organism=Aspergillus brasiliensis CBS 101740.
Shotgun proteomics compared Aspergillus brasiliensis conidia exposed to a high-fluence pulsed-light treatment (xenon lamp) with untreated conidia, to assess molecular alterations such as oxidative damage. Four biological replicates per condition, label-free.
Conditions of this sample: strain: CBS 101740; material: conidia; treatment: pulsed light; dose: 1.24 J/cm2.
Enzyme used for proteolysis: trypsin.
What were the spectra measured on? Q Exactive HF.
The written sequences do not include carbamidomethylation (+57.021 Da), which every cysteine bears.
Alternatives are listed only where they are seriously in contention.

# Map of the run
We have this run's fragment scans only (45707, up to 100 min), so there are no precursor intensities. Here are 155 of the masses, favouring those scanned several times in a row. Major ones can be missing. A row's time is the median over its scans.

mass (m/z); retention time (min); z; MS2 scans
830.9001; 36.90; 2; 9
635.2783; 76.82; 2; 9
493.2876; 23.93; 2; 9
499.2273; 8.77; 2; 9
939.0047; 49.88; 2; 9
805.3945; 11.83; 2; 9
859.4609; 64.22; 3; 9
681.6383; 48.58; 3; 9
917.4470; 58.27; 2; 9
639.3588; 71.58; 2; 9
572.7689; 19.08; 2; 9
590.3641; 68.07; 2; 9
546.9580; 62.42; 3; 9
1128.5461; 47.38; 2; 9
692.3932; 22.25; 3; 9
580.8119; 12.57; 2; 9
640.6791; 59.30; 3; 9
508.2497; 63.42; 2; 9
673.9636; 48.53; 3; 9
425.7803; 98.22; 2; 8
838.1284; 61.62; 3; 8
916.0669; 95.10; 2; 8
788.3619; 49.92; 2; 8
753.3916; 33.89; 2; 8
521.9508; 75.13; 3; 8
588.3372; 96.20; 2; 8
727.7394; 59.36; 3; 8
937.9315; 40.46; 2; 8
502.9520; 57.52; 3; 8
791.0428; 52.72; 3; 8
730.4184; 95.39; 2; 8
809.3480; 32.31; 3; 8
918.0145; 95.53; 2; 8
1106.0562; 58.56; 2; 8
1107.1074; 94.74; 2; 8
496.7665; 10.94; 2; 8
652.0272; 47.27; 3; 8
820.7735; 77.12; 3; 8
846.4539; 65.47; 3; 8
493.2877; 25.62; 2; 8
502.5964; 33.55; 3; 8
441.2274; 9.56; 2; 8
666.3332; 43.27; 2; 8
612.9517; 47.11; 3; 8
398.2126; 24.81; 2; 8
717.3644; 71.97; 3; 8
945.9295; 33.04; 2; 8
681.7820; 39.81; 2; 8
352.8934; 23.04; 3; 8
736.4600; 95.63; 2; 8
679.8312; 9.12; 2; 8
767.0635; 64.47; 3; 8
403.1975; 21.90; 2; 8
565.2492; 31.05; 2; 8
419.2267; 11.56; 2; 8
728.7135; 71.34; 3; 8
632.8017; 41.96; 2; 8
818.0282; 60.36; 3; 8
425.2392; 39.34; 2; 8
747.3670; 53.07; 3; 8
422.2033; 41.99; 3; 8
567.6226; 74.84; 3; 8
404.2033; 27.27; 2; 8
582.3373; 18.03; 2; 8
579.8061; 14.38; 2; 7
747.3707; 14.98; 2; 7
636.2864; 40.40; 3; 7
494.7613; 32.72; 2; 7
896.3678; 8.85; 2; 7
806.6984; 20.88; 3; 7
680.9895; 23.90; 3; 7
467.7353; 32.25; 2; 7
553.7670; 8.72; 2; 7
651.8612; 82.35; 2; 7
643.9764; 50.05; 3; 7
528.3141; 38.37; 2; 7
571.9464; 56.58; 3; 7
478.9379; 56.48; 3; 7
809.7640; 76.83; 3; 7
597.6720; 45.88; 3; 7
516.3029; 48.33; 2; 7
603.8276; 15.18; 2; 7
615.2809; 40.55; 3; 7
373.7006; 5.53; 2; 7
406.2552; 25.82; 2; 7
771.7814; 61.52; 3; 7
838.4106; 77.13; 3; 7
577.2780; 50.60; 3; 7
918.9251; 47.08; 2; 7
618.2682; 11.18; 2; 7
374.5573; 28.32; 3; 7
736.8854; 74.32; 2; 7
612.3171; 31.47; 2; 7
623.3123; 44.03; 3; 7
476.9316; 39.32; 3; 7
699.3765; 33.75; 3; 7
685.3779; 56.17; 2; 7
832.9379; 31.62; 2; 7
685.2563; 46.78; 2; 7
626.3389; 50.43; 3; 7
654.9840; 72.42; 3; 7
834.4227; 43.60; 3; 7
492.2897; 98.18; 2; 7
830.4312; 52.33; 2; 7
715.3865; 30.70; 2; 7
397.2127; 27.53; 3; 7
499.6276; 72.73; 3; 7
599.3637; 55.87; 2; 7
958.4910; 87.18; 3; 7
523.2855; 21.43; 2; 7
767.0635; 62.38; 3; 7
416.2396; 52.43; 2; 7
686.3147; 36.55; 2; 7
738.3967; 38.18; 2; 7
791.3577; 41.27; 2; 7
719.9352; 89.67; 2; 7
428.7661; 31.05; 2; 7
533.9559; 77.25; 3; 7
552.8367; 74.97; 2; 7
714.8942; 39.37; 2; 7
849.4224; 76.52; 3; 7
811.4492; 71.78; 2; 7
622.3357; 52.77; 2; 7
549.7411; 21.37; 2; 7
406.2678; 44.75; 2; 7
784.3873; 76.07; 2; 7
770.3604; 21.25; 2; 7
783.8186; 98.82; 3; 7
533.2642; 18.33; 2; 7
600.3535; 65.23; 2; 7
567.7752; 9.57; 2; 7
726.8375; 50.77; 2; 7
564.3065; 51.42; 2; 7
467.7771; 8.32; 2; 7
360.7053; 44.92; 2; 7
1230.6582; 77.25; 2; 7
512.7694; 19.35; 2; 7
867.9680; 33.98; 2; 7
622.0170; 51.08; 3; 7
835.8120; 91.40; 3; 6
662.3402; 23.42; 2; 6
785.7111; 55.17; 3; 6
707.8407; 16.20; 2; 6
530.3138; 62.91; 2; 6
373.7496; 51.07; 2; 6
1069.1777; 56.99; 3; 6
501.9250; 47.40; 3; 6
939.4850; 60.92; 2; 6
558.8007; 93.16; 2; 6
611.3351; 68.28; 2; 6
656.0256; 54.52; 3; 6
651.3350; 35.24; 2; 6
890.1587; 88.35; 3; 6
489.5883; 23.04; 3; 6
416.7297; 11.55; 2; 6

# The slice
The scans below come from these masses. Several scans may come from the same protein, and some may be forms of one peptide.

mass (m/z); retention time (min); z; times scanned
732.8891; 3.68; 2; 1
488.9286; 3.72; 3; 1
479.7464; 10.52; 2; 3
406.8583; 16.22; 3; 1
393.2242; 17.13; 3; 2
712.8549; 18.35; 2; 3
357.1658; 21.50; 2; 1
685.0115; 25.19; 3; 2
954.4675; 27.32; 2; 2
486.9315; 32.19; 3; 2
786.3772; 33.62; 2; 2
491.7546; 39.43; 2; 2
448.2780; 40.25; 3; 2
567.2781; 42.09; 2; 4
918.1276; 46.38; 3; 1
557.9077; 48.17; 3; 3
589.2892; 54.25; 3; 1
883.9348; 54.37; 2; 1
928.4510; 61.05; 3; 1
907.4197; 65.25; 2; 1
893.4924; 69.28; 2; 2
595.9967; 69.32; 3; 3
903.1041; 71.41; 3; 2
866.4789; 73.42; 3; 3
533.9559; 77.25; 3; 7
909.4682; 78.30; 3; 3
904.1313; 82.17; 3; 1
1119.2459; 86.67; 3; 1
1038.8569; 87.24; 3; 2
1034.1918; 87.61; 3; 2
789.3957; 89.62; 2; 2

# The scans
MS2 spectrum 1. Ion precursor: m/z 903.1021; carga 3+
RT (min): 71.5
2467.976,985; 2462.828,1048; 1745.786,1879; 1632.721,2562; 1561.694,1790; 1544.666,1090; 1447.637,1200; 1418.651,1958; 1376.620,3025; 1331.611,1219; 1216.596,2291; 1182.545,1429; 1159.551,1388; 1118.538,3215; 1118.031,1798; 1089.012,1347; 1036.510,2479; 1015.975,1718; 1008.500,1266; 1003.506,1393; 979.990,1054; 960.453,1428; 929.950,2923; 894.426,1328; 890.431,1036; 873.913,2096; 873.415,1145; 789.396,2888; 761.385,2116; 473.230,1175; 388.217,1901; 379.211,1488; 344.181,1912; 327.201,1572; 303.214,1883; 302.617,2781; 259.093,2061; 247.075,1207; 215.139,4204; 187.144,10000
Plausible peptides:
1) TLEEYGGVILANACGPCIGQWDRK (confident, 99%)
Protein: Aconitate hydratase, mitochondrial (ASPBRDRAFT_40905, A0A1L9UNG2)
Fragment annotation: 187.144 a2, 215.139 b2, 259.093 internal-EE, 303.214 y2, 327.201 internal-GGVI, 344.181 b3, 473.230 b4, 789.396 y6, 873.415 y15 2+, 873.913 y15 2+ isotope, 929.950 y16 2+, 1036.510 y19 2+, 1118.031 y20 2+, 1118.538 y20 2+ isotope, 1159.551 y9, 1182.545 y21 2+, 1216.596 y10, 1376.620 y11, 1447.637 y12, 1544.666 y13-NH3, 1561.694 y13, 1632.721 y14

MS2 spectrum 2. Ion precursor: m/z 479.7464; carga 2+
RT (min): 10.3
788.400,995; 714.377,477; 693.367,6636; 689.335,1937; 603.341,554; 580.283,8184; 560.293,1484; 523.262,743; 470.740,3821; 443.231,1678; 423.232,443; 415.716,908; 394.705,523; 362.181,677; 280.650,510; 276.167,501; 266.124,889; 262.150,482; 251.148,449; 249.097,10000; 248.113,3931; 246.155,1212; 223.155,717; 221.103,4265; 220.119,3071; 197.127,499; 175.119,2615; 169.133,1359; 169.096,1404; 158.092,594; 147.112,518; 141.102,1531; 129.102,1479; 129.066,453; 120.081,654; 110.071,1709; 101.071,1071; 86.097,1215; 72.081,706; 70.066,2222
Plausible peptides:
1) QHIGNFSR (confident, 99%)
Protein: Aconitate hydratase, mitochondrial (ASPBRDRAFT_40905, A0A1L9UNG2)
Fragment annotation: 86.097 immonium L/I, 101.071 a1, 110.071 immonium H, 120.081 immonium F, 158.092 y1-NH3, 175.119 y1, 223.155 internal-HI-CO, 248.113 b2-H2O, 249.097 b2-NH3, 251.148 internal-HI, 262.150 y2, 266.124 b2, 362.181 b3-NH3, 415.716 y7 2+, 470.740 prec-H2O 2+, 523.262 y4, 580.283 y5, 693.367 y6
Likely also present: APVEHFTR, 2+, precursor 478.75. Ions: 169.096 b2, 276.167 y2, 423.232 y3, 560.293 y4, 689.335 y5, 788.400 y6

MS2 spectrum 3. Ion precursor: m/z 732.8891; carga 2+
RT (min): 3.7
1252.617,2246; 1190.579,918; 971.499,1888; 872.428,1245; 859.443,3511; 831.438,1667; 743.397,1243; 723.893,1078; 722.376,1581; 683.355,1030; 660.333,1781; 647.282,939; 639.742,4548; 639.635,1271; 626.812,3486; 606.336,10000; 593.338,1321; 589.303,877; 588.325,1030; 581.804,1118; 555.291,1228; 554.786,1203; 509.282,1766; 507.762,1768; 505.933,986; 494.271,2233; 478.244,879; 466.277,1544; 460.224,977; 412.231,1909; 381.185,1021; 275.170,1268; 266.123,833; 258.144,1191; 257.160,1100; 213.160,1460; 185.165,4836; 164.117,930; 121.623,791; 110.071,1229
Plausible peptides:
1) VISGHVEHPPHQK (confident, 99%)
Protein: Acetoacetate decarboxylase (ASPBRDRAFT_666359, A0A1L9U340)
Fragment annotation: 110.071 immonium H, 185.165 a2, 213.160 b2, 257.160 y2-H2O, 258.144 y2-NH3, 266.123 internal-HQ, 275.170 y2, 381.185 internal-SGHV, 412.231 y3, 466.277 a5, 494.271 b5, 509.282 y4, 554.786 y9 2+, 555.291 y9 2+ isotope, 589.303 y5-NH3, 593.338 b6, 606.336 y5, 626.812 y11 2+, 683.355 y12 2+, 722.376 b7, 723.893 prec-H2O 2+, 743.397 y6, 859.443 b8, 872.428 y7, 971.499 y8, 1252.617 y11

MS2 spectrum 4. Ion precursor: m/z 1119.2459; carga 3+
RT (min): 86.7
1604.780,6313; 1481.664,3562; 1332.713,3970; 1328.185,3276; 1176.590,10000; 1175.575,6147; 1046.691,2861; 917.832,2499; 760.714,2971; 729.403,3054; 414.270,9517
Plausible peptides:
1) QKQYSPM[Oxidation]AVSDMVPLIFAGVNGYLDSIPVAK with an M+1 precursor (doubtful, 35%)
2) QKQYSPMAVSDM[Oxidation]VPLIFAGVNGYLDSIPVAK with an M+1 precursor (doubtful, 25%)
Localization is not certain.
Protein: ATP synthase subunit alpha (ASPBRDRAFT_43049, A0A1L9UJ47), if the peptide is right
Fragment annotation for the first candidate: 414.270 y4, 729.403 y7, 1175.575 b22 2+, 1332.713 y13, 1481.664 b13, 1604.780 b30 2+

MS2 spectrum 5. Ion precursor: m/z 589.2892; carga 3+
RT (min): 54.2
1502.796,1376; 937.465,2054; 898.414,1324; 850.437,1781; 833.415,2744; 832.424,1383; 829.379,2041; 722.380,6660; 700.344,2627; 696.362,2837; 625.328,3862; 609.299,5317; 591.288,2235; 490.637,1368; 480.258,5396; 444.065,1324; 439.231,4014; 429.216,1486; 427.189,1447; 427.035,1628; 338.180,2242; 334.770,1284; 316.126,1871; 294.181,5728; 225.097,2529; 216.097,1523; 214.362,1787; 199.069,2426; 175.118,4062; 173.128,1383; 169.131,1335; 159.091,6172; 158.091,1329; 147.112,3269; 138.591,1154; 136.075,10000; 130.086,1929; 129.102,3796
Plausible peptides:
1) LSHTFNESQIEWFK (confident, 99%)
Protein: Aconitate hydratase, mitochondrial (ASPBRDRAFT_40905, A0A1L9UNG2)
Fragment annotation: 129.102 y1-H2O, 130.086 y1-NH3, 147.112 y1, 159.091 immonium W, 173.128 a2, 216.097 internal-SQ, 225.097 internal-SH, 294.181 y2, 316.126 internal-EW, 338.180 b3, 439.231 b4, 480.258 y3, 591.288 y4-H2O, 609.299 y4, 700.344 b6, 722.380 y5, 829.379 b7, 832.424 y6-H2O, 833.415 y6-NH3, 850.437 y6, 898.414 b8-H2O, 937.465 y7

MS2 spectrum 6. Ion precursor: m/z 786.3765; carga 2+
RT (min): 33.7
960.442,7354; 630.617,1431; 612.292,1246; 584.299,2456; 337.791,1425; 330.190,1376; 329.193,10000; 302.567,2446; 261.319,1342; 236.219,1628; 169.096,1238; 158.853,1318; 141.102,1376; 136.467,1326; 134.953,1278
Plausible peptides:
1) APSGEGLPAQGYDPGR (tentative, 60%)
Protein: Aconitate hydratase, mitochondrial (ASPBRDRAFT_40905, A0A1L9UNG2), if the peptide is right
Fragment annotation: 141.102 a2, 169.096 b2, 329.193 y3, 612.292 b7, 960.442 y9

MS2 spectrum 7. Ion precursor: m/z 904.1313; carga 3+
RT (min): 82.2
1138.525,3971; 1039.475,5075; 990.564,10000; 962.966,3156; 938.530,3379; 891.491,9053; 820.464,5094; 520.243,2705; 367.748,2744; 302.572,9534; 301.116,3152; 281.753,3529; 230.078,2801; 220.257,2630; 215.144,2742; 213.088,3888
Plausible peptides:
1) NDANPATHAFVASPDLVVAMTVAGTLK (fairly confident, 90%)
Protein: Aconitate hydratase, mitochondrial (ASPBRDRAFT_40905, A0A1L9UNG2)
Fragment annotation: 213.088 internal-PD, 230.078 b2, 301.116 b3, 520.243 b10 2+, 820.464 y8, 891.491 y9, 990.564 y10, 1039.475 b10, 1138.525 b11

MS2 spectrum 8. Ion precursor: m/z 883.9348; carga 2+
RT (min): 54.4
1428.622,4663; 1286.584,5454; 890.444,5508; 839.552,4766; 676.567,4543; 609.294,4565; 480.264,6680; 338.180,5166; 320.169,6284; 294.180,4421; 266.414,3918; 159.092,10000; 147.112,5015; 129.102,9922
Plausible peptides:
1) LSHTFNESQIEWFK with an M+1 precursor (fairly confident, 90%)
Protein: Aconitate hydratase, mitochondrial (ASPBRDRAFT_40905, A0A1L9UNG2)
Fragment annotation: 129.102 y1-H2O, 147.112 y1, 159.092 immonium W, 294.180 y2, 320.169 b3-H2O, 338.180 b3, 480.264 y3, 609.294 y4, 1286.584 b11

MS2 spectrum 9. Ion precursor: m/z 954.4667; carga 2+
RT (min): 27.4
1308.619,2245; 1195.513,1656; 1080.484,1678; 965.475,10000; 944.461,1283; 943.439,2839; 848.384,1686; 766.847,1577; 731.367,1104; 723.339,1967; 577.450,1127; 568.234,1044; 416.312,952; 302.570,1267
Plausible peptides:
1) VLYSHLDDPHGQEIER (fairly confident, 90%)
Protein: Aconitate hydratase, mitochondrial (ASPBRDRAFT_40905, A0A1L9UNG2)
Fragment annotation: 723.339 y12 2+, 731.367 y6, 766.847 y13 2+, 848.384 y14 2+, 943.439 b8, 965.475 y8, 1080.484 y9, 1195.513 y10, 1308.619 y11

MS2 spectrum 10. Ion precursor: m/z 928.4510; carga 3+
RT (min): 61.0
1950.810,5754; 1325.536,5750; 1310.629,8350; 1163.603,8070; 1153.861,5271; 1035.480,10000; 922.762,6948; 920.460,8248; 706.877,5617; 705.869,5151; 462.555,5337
Plausible peptides:
1) LSHTFNESQIEWFKDGSALNTMAR with an M+1 precursor (tentative, 60%)
Protein: Aconitate hydratase, mitochondrial (ASPBRDRAFT_40905, A0A1L9UNG2), if the peptide is right
Fragment annotation: 920.460 y9, 1035.480 y10, 1163.603 y11, 1310.629 y12

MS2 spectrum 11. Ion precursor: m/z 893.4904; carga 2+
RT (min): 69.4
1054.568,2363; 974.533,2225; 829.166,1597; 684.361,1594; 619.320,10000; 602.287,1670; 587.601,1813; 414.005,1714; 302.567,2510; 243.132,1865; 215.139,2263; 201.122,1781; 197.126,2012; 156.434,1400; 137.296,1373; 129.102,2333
Plausible peptides:
1) ELEAQLKEIIPNFNK (fairly confident, 90%)
Protein: ATP synthase subunit alpha (ASPBRDRAFT_43049, A0A1L9UJ47)
Fragment annotation: 129.102 y1-H2O, 215.139 a2, 243.132 b2, 602.287 y5-NH3, 619.320 y5, 684.361 b6, 974.533 y8, 1054.568 b9

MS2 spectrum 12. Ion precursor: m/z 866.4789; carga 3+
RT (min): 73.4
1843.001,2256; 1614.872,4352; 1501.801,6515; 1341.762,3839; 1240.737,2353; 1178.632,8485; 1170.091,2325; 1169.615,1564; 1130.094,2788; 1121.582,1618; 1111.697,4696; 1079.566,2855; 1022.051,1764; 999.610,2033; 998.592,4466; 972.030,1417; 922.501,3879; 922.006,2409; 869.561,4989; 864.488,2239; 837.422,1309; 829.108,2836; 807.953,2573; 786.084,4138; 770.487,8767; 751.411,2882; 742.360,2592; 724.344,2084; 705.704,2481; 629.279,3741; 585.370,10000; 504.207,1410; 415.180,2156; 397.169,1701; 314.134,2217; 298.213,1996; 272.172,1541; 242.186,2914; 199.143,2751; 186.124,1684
Plausible peptides:
1) IKPTDTVDLLCTELEVGKPVTLR (confident, 99%)
Protein: Aconitate hydratase, mitochondrial (ASPBRDRAFT_40905, A0A1L9UNG2)
Fragment annotation: 186.124 y3-H2O 2+, 242.186 b2, 314.134 internal-PTD, 415.180 internal-PTDT, 585.370 y5, 629.279 internal-PTDTVD, 751.411 y13 2+, 770.487 y7, 786.084 y21 3+, 807.953 y14 2+, 864.488 y15 2+, 869.561 y8, 922.006 y16 2+, 922.501 y16 2+ isotope, 998.592 y9, 1022.051 y18 2+, 1079.566 y19 2+, 1111.697 y10, 1121.582 y20-NH3 2+, 1130.094 y20 2+, 1169.615 y21-H2O 2+, 1170.091 y21-NH3 2+, 1178.632 y21 2+, 1240.737 y11, 1341.762 y12, 1501.801 y13, 1614.872 y14, 1843.001 y16

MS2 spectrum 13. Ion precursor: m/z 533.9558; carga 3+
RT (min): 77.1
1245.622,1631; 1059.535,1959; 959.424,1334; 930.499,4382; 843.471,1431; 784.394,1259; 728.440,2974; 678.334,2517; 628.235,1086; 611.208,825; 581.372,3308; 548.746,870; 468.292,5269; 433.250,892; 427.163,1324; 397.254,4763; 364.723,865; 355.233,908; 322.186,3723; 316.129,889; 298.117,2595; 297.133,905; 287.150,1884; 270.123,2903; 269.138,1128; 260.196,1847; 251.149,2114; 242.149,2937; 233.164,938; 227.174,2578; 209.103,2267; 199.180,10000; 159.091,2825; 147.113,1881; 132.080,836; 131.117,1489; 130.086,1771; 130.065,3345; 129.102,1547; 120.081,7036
Plausible peptides:
1) ILQWESDFLAHLK (confident, 99%)
Protein: ATP synthase subunit alpha (ASPBRDRAFT_43049, A0A1L9UJ47)
Fragment annotation: 120.081 immonium F, 129.102 y1-H2O, 130.086 y1-NH3, 147.113 y1, 159.091 immonium W, 199.180 a2, 209.103 internal-AH, 227.174 b2, 242.149 internal-LQ, 251.149 internal-HL, 260.196 y2, 298.117 internal-WE-H2O, 316.129 internal-WE, 322.186 internal-LAH, 355.233 b3, 364.723 y6 2+, 397.254 y3, 468.292 y4, 581.372 y5, 678.334 y11-H2O 2+, 728.440 y6, 843.471 y7, 930.499 y8, 1059.535 y9, 1245.622 y10

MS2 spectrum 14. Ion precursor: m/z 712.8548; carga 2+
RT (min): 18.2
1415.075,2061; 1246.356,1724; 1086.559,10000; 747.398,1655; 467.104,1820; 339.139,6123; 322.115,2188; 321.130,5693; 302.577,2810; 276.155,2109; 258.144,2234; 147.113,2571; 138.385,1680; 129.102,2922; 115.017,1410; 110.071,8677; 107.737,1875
Plausible peptides:
1) SNHPEIQETIEK (fairly confident, 90%)
Protein: ATP synthase subunit alpha (ASPBRDRAFT_43049, A0A1L9UJ47)
Fragment annotation: 110.071 immonium H, 129.102 y1-H2O, 147.113 y1, 258.144 y2-H2O, 276.155 y2, 321.130 b3-H2O, 322.115 b3-NH3, 339.139 b3, 747.398 y6, 1086.559 y9

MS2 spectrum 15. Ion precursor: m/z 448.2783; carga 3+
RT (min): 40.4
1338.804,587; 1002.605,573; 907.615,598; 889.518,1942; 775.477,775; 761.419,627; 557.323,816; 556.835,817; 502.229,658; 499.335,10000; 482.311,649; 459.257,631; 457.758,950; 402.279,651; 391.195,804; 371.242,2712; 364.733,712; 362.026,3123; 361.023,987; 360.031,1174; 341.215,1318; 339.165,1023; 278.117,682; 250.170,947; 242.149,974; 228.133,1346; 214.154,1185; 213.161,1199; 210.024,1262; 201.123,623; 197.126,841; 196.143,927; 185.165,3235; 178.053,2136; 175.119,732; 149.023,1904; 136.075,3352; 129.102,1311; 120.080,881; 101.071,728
Plausible peptides:
1) IVQLNYIPVRK (confident, 99%)
Protein: Acetoacetate decarboxylase (ASPBRDRAFT_666359, A0A1L9U340)
Fragment annotation: 101.071 immonium Q, 129.102 y1-H2O, 136.075 immonium Y, 185.165 a2, 197.126 internal-PV, 213.161 b2, 214.154 internal-QL-CO, 228.133 internal-VQ, 242.149 internal-QL, 250.170 y4 2+, 341.215 b3, 391.195 internal-LNY, 402.279 y3, 482.311 y4-NH3, 499.335 y4, 557.323 y9-NH3 2+, 775.477 y6, 889.518 y7, 1002.605 y8

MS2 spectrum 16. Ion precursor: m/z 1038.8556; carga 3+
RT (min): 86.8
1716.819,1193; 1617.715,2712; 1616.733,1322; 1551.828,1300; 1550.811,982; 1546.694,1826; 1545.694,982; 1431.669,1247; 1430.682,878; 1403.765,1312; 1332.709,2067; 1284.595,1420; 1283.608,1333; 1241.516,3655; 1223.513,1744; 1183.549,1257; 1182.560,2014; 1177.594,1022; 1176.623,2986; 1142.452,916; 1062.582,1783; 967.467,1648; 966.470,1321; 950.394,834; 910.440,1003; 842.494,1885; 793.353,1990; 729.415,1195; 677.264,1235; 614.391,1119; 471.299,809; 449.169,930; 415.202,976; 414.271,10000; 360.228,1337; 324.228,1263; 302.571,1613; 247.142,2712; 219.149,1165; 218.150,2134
Plausible peptides:
1) QYSPM[Oxidation]AVSDM[Oxidation]VPLIFAGVNGYLDSIPVAK (fairly confident, 90%)
Protein: ATP synthase subunit alpha (ASPBRDRAFT_43049, A0A1L9UJ47)
Fragment annotation: 218.150 y2, 324.228 internal-PLI, 414.271 y4, 415.202 internal-PM[Oxidation]AV, 449.169 internal-VSDM[Oxidation], 471.299 internal-PLIF, 614.391 y6, 677.264 b6-NH3, 729.415 y7, 793.353 b7, 842.494 y8, 1062.582 y10, 1142.452 b10, 1176.623 y11, 1223.513 b11-H2O, 1241.516 b11, 1332.709 y13, 1403.765 y14, 1550.811 y15

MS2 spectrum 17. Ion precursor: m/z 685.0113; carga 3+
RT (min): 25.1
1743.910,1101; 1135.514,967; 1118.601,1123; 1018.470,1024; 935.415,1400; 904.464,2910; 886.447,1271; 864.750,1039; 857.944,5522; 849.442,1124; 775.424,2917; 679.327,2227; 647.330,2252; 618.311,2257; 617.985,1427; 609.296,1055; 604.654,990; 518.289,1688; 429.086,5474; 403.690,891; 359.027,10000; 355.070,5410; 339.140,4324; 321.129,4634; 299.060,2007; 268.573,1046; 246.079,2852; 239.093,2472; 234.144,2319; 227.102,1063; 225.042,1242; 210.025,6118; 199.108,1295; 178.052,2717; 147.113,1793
Relative to scan 14, the neutral mass is about 628.32 Da heavier. Shared peaks include scan 14's b3 and y1. Moved by the same mass: that scan's y2 to 904.464 (y8 here).
Plausible peptides:
1) SNHPEIQETIEKEGQVSK (confident, 99%)
Protein: ATP synthase subunit alpha (ASPBRDRAFT_43049, A0A1L9UJ47)
Fragment annotation: 147.113 y1, 199.108 internal-PE-CO, 227.102 internal-PE, 234.144 y2, 321.129 b3-H2O, 339.140 b3, 403.690 b7 2+, 518.289 y5, 617.985 y16 3+, 647.330 y6, 679.327 prec-NH3 3+, 775.424 y7, 849.442 y15-NH3 2+, 857.944 y15 2+, 886.447 y8-H2O, 904.464 y8, 935.415 b8, 1018.470 b9-H2O, 1118.601 y10

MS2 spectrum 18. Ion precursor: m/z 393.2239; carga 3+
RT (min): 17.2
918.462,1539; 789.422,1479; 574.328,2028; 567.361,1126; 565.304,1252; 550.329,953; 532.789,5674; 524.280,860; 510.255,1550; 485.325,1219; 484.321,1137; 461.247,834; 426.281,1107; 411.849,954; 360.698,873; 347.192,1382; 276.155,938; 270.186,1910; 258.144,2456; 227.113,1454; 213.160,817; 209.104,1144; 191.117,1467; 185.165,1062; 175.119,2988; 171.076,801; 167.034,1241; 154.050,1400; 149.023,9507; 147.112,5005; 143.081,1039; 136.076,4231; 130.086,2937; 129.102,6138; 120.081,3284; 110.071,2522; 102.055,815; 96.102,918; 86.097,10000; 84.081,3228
Plausible peptides:
1) LSRPLTYAEK (confident, 99%)
Protein: Aconitate hydratase, mitochondrial (ASPBRDRAFT_40905, A0A1L9UNG2)
Fragment annotation: 84.081 immonium K-NH3, 86.097 immonium L/I, 102.055 immonium E, 129.102 y1-H2O, 130.086 y1-NH3, 136.076 immonium Y, 147.112 y1, 258.144 y2-H2O, 276.155 y2, 347.192 y3, 510.255 y4, 524.280 y9-NH3 2+, 532.789 y9 2+, 550.329 b5-NH3, 567.361 b5

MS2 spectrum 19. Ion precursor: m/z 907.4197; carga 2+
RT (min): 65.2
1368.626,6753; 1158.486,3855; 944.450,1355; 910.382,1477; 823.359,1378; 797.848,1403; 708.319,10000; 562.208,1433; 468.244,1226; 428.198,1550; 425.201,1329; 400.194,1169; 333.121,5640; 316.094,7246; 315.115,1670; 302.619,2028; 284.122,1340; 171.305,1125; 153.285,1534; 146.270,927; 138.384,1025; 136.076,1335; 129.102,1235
Plausible peptides:
1) QGM[Oxidation]LPLTFSDPADYDK (fairly confident, 90%)
Protein: Aconitate hydratase, mitochondrial (ASPBRDRAFT_40905, A0A1L9UNG2)
Fragment annotation: 129.102 y1-H2O, 136.076 immonium Y, 284.122 internal-DPA, 315.115 b3-H2O, 316.094 b3-NH3, 333.121 b3, 425.201 y3, 428.198 b4-H2O, 708.319 y6, 823.359 y7, 910.382 y8, 1158.486 y10, 1368.626 y12

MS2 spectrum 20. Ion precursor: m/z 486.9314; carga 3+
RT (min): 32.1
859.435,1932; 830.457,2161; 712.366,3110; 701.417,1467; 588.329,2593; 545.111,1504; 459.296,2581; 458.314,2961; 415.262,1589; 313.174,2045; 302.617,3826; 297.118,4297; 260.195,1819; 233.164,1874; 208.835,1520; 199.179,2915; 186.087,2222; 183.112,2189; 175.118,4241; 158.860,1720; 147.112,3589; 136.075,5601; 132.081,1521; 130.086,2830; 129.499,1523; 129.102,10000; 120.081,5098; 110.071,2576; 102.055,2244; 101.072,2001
Plausible peptides:
1) EGQVSKELEAQLK (confident, 99%)
Protein: ATP synthase subunit alpha (ASPBRDRAFT_43049, A0A1L9UJ47)
Fragment annotation: 101.072 immonium Q, 102.055 a1, 129.102 y1-H2O, 130.086 y1-NH3, 147.112 y1, 260.195 y2, 297.118 b3-H2O, 588.329 y5, 701.417 y6, 830.457 y7

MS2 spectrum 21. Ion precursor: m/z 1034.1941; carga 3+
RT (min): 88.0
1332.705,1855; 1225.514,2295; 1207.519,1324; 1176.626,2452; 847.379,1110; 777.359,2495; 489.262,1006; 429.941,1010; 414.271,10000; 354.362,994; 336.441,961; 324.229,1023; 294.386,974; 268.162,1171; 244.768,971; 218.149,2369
Plausible peptides:
1) QYSPMAVSDM[Oxidation]VPLIFAGVNGYLDSIPVAK with an M+2 precursor (tentative, 55%)
2) QYSPM[Oxidation]AVSDMVPLIFAGVNGYLDSIPVAK with an M+2 precursor (doubtful, 5%)
Localization is not certain.
Protein: ATP synthase subunit alpha (ASPBRDRAFT_43049, A0A1L9UJ47), if the peptide is right
Fragment annotation for the first candidate: 218.149 y2, 324.229 internal-PLI, 414.271 y4, 777.359 b7, 1176.626 y11, 1207.519 b11-H2O, 1225.514 b11, 1332.705 y13

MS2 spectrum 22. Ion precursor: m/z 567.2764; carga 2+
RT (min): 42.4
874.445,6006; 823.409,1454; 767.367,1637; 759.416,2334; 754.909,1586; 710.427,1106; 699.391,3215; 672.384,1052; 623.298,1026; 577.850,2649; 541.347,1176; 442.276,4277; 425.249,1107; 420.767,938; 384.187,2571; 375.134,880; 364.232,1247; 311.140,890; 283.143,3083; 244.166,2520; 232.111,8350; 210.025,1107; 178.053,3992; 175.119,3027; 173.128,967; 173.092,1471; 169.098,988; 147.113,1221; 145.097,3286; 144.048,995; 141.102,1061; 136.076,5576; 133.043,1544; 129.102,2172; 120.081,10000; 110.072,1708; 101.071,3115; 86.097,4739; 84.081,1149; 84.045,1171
Plausible peptides:
1) CVDSMVPIGR (confident, 99%)
Protein: ATP synthase subunit alpha (ASPBRDRAFT_43049, A0A1L9UJ47)
Fragment annotation: 86.097 immonium L/I, 133.043 a1, 175.119 y1, 232.111 a2, 375.134 b3, 425.249 y4-NH3, 442.276 y4, 541.347 y5, 672.384 y6, 759.416 y7, 874.445 y8

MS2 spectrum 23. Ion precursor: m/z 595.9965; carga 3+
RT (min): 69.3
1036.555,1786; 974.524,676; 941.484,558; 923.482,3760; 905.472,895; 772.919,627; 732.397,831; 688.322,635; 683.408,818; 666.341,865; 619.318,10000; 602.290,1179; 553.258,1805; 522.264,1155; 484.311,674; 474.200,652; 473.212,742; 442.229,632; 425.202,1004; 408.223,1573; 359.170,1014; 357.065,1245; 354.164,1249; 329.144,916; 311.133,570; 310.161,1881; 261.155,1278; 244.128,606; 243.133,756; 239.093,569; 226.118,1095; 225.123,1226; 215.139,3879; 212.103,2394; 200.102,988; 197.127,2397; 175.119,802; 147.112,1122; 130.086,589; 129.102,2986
Same neutral mass as scan 11, in a different charge state and at about the same time. Recurring here: scan 11's b2, y5 and y8.
Plausible peptides:
1) ELEAQLKEIIPNFNK (confident, 99%)
Protein: ATP synthase subunit alpha (ASPBRDRAFT_43049, A0A1L9UJ47)
Fragment annotation: 129.102 y1-H2O, 130.086 y1-NH3, 147.112 y1, 200.102 internal-AQ, 212.103 internal-PN, 215.139 a2, 225.123 b2-H2O, 243.133 b2, 244.128 y2-NH3, 261.155 y2, 310.161 y5 2+, 311.133 internal-EAQ-H2O, 329.144 internal-EAQ, 354.164 b3-H2O, 359.170 internal-PNF, 408.223 y3, 425.202 b4-H2O, 442.229 internal-LEAQ, 473.212 internal-PNFN, 484.311 internal-LKEI, 522.264 y4, 553.258 b5-H2O, 602.290 y5-NH3, 619.318 y5, 666.341 b6-H2O, 732.397 y6, 923.482 b8-H2O, 941.484 b8, 974.524 y8, 1036.555 b9-H2O

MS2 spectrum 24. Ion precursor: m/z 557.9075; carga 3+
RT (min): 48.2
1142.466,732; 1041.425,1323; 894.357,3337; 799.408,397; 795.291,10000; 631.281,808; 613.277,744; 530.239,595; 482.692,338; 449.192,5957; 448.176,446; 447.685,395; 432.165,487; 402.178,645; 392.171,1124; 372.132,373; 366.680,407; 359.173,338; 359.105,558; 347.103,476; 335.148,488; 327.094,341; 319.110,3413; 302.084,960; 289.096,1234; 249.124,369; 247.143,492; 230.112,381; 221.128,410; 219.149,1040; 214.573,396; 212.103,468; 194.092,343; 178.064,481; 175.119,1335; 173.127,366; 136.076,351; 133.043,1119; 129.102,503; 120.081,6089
Plausible peptides: none found

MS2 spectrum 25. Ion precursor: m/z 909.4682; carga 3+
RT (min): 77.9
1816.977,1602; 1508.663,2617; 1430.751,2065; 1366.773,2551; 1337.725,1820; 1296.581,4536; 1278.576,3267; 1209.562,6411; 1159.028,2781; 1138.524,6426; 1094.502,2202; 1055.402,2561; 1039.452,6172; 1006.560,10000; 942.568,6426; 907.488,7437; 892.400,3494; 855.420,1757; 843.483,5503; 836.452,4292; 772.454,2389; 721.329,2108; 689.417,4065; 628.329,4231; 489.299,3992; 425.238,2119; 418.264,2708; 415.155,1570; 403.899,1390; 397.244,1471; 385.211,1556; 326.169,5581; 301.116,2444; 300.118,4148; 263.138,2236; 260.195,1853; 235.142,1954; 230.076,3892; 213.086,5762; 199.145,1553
Relative to scan 7, the neutral mass is about 16.01 Da heavier. Shared peaks include scan 7's b2, b3, b10 and b11. Moved by the same mass: that scan's y9 to 907.488, y10 to 1006.560.
Plausible peptides:
1) NDANPATHAFVASPDLVVAM[Oxidation]TVAGTLK (confident, 99%)
Protein: Aconitate hydratase, mitochondrial (ASPBRDRAFT_40905, A0A1L9UNG2)
Fragment annotation: 199.145 internal-VV, 213.086 internal-PD, 230.076 b2, 260.195 y2, 300.118 internal-SPD, 301.116 b3, 326.169 internal-PDL, 415.155 b4, 418.264 y4, 425.238 internal-PDLV, 489.299 y5, 689.417 y7, 772.454 y8-CH4SO, 836.452 y8, 892.400 b9, 907.488 y9, 1006.560 y10, 1039.452 b10, 1138.524 b11, 1209.562 b12, 1278.576 b13-H2O, 1296.581 b13, 1508.663 b15, 1816.977 y18-H2O

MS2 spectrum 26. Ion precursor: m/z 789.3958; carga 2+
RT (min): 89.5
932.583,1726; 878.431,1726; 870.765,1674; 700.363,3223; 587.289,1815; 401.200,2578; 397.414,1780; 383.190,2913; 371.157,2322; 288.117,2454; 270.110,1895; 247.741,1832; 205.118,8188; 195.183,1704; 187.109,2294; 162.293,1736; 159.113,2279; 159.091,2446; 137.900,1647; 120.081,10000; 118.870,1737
Plausible peptides:
1) EASLWLGPTGDVFSV (fairly confident, 90%)
Protein: Acetoacetate decarboxylase (ASPBRDRAFT_666359, A0A1L9U340)
Fragment annotation: 120.081 immonium F, 159.091 immonium W, 187.109 y2-H2O, 205.118 y2, 270.110 b3-H2O, 288.117 b3, 371.157 internal-PTGD, 383.190 b4-H2O, 401.200 b4, 587.289 b5, 700.363 b6, 878.431 y9

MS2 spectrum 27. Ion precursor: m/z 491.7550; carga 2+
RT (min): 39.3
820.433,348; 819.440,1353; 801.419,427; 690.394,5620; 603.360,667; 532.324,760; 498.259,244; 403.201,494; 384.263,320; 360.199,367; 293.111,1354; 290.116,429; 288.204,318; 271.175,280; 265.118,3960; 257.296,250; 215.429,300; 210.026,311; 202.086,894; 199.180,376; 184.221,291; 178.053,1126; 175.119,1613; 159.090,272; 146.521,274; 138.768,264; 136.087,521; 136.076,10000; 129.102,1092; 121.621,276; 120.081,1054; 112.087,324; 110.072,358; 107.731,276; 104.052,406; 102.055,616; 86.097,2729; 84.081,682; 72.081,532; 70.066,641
Plausible peptides:
1) YESAMLLR (confident, 99%)
Protein: Acetoacetate decarboxylase (ASPBRDRAFT_666359, A0A1L9U340)
Fragment annotation: 86.097 immonium L/I, 102.055 immonium E, 104.052 immonium M, 112.087 immonium R-NH3, 136.076 immonium Y, 175.119 y1, 265.118 a2, 271.175 y2-NH3, 288.204 y2, 290.116 internal-SAM, 293.111 b2, 384.263 y3-NH3, 403.201 internal-SAML, 532.324 y4, 603.360 y5, 690.394 y6, 801.419 y7-H2O, 819.440 y7

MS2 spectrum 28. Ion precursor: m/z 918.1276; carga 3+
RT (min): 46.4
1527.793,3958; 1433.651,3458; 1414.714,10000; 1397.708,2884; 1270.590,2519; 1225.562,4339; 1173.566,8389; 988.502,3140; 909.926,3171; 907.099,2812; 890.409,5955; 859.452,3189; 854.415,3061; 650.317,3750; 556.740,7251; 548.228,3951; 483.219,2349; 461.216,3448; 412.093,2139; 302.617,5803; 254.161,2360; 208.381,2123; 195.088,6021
Plausible peptides:
1) GHLDNISNNM[Oxidation]LIGAINAENGEANKVK (fairly confident, 90%)
Protein: Aconitate hydratase, mitochondrial (ASPBRDRAFT_40905, A0A1L9UNG2)
Fragment annotation: 195.088 b2, 483.219 b9 2+, 548.228 b10-NH3 2+, 556.740 b10 2+, 650.317 b6, 859.452 y8, 988.502 y9, 1173.566 y11, 1225.562 b11, 1397.708 y14-NH3, 1414.714 y14, 1527.793 y15

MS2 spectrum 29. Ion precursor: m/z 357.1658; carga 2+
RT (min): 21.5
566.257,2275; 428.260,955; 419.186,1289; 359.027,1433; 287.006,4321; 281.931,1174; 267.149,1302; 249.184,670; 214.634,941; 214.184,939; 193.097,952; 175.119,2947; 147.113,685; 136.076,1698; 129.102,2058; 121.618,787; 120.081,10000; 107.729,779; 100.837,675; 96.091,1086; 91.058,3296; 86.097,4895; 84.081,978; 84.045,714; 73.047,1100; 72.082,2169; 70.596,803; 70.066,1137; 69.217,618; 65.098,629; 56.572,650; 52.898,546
Plausible peptides: unknown

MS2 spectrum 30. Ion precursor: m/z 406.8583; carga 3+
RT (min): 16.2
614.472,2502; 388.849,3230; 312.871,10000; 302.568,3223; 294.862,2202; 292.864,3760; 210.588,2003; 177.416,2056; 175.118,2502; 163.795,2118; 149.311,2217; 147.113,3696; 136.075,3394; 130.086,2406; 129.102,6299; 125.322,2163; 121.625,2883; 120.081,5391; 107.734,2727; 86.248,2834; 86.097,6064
Plausible peptides: no reliable match

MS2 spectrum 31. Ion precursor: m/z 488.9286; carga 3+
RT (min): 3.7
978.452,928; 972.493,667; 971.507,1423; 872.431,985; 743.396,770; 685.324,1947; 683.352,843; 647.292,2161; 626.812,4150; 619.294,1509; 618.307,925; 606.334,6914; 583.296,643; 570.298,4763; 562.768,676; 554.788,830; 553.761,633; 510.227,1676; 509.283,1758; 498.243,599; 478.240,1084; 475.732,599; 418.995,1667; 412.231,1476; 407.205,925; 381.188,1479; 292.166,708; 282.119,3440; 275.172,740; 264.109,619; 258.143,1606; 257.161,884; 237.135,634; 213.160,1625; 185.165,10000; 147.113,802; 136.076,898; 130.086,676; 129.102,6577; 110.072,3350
Same neutral mass as scan 3, in a different charge state and at about the same time. The peaks in common include that scan's y4, y5, y6, y7, y8, y9 2+, y11 2+ and y12 2+.
Plausible peptides:
1) VISGHVEHPPHQK (confident, 99%)
Protein: Acetoacetate decarboxylase (ASPBRDRAFT_666359, A0A1L9U340)
Fragment annotation: 110.072 immonium H, 129.102 y1-H2O, 130.086 y1-NH3, 147.113 y1, 185.165 a2, 213.160 b2, 237.135 internal-HV, 257.161 y2-H2O, 258.143 y2-NH3, 264.109 internal-SGH-H2O, 275.172 y2, 282.119 internal-SGH, 381.188 internal-SGHV, 412.231 y3, 509.283 y4, 554.788 y9 2+, 583.296 y10 2+, 606.334 y5, 626.812 y11 2+, 683.352 y12 2+, 743.396 y6, 872.431 y7, 971.507 y8

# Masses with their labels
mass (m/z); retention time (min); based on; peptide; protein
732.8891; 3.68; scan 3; VISGHVEHPPHQK; Acetoacetate decarboxylase (A0A1L9U340)
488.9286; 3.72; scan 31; VISGHVEHPPHQK; Acetoacetate decarboxylase (A0A1L9U340)
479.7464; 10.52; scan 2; QHIGNFSR; Aconitate hydratase, mitochondrial (A0A1L9UNG2)
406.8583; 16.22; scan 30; unknown; -
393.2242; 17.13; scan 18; LSRPLTYAEK; Aconitate hydratase, mitochondrial (A0A1L9UNG2)
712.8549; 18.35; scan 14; SNHPEIQETIEK; ATP synthase subunit alpha (A0A1L9UJ47)
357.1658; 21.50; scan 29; unknown; -
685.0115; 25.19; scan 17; SNHPEIQETIEKEGQVSK; ATP synthase subunit alpha (A0A1L9UJ47)
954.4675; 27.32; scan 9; VLYSHLDDPHGQEIER; Aconitate hydratase, mitochondrial (A0A1L9UNG2)
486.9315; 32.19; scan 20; EGQVSKELEAQLK; ATP synthase subunit alpha (A0A1L9UJ47)
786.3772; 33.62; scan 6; APSGEGLPAQGYDPGR (uncertain); Aconitate hydratase, mitochondrial (A0A1L9UNG2), if the peptide is right
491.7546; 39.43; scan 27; YESAMLLR; Acetoacetate decarboxylase (A0A1L9U340)
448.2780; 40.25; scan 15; IVQLNYIPVRK; Acetoacetate decarboxylase (A0A1L9U340)
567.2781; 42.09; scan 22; CVDSMVPIGR; ATP synthase subunit alpha (A0A1L9UJ47)
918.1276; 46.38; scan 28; GHLDNISNNM[Oxidation]LIGAINAENGEANKVK; Aconitate hydratase, mitochondrial (A0A1L9UNG2)
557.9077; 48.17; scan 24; unknown; -
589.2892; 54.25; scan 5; LSHTFNESQIEWFK; Aconitate hydratase, mitochondrial (A0A1L9UNG2)
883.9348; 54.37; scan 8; LSHTFNESQIEWFK with an M+1 precursor; Aconitate hydratase, mitochondrial (A0A1L9UNG2)
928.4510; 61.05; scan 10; LSHTFNESQIEWFKDGSALNTMAR with an M+1 precursor (uncertain); Aconitate hydratase, mitochondrial (A0A1L9UNG2), if the peptide is right
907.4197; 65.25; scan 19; QGM[Oxidation]LPLTFSDPADYDK; Aconitate hydratase, mitochondrial (A0A1L9UNG2)
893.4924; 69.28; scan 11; ELEAQLKEIIPNFNK; ATP synthase subunit alpha (A0A1L9UJ47)
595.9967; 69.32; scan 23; ELEAQLKEIIPNFNK; ATP synthase subunit alpha (A0A1L9UJ47)
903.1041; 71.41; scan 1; TLEEYGGVILANACGPCIGQWDRK; Aconitate hydratase, mitochondrial (A0A1L9UNG2)
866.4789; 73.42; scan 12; IKPTDTVDLLCTELEVGKPVTLR; Aconitate hydratase, mitochondrial (A0A1L9UNG2)
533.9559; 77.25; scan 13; ILQWESDFLAHLK; ATP synthase subunit alpha (A0A1L9UJ47)
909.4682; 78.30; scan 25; NDANPATHAFVASPDLVVAM[Oxidation]TVAGTLK; Aconitate hydratase, mitochondrial (A0A1L9UNG2)
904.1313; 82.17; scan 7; NDANPATHAFVASPDLVVAMTVAGTLK; Aconitate hydratase, mitochondrial (A0A1L9UNG2)
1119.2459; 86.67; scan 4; QKQYSPM[Oxidation]AVSDMVPLIFAGVNGYLDSIPVAK with an M+1 precursor (only a guess); ATP synthase subunit alpha (A0A1L9UJ47), if the peptide is right
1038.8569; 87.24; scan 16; QYSPM[Oxidation]AVSDM[Oxidation]VPLIFAGVNGYLDSIPVAK; ATP synthase subunit alpha (A0A1L9UJ47)
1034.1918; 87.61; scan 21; QYSPMAVSDM[Oxidation]VPLIFAGVNGYLDSIPVAK with an M+2 precursor (uncertain); ATP synthase subunit alpha (A0A1L9UJ47), if the peptide is right
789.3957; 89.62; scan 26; EASLWLGPTGDVFSV; Acetoacetate decarboxylase (A0A1L9U340)

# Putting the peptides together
- Scans 1, 2, 5, 7, 8, 9, 12, 18, 19, 25 and 28: 9 peptides of Aconitate hydratase, mitochondrial (ASPBRDRAFT_40905, A0A1L9UNG2). These scans cover residues 40-65, 294-301, 416-439, 461-487, 589-614, 683-721 and 734-747 of its 760 residues. Scans 6 and 10 may belong here too.
- Scans 3, 15, 26, 27 and 31: 4 peptides of Acetoacetate decarboxylase (ASPBRDRAFT_666359, A0A1L9U340). These scans cover residues 135-158 and 231-253 of its 253 residues.
- Scans 11, 13, 14, 16, 17, 20, 22 and 23: 7 peptides of ATP synthase subunit alpha (ASPBRDRAFT_43049, A0A1L9UJ47). These scans cover residues 109-118 and 389-463 of its 467 residues. Scans 4 and 21 may belong here too.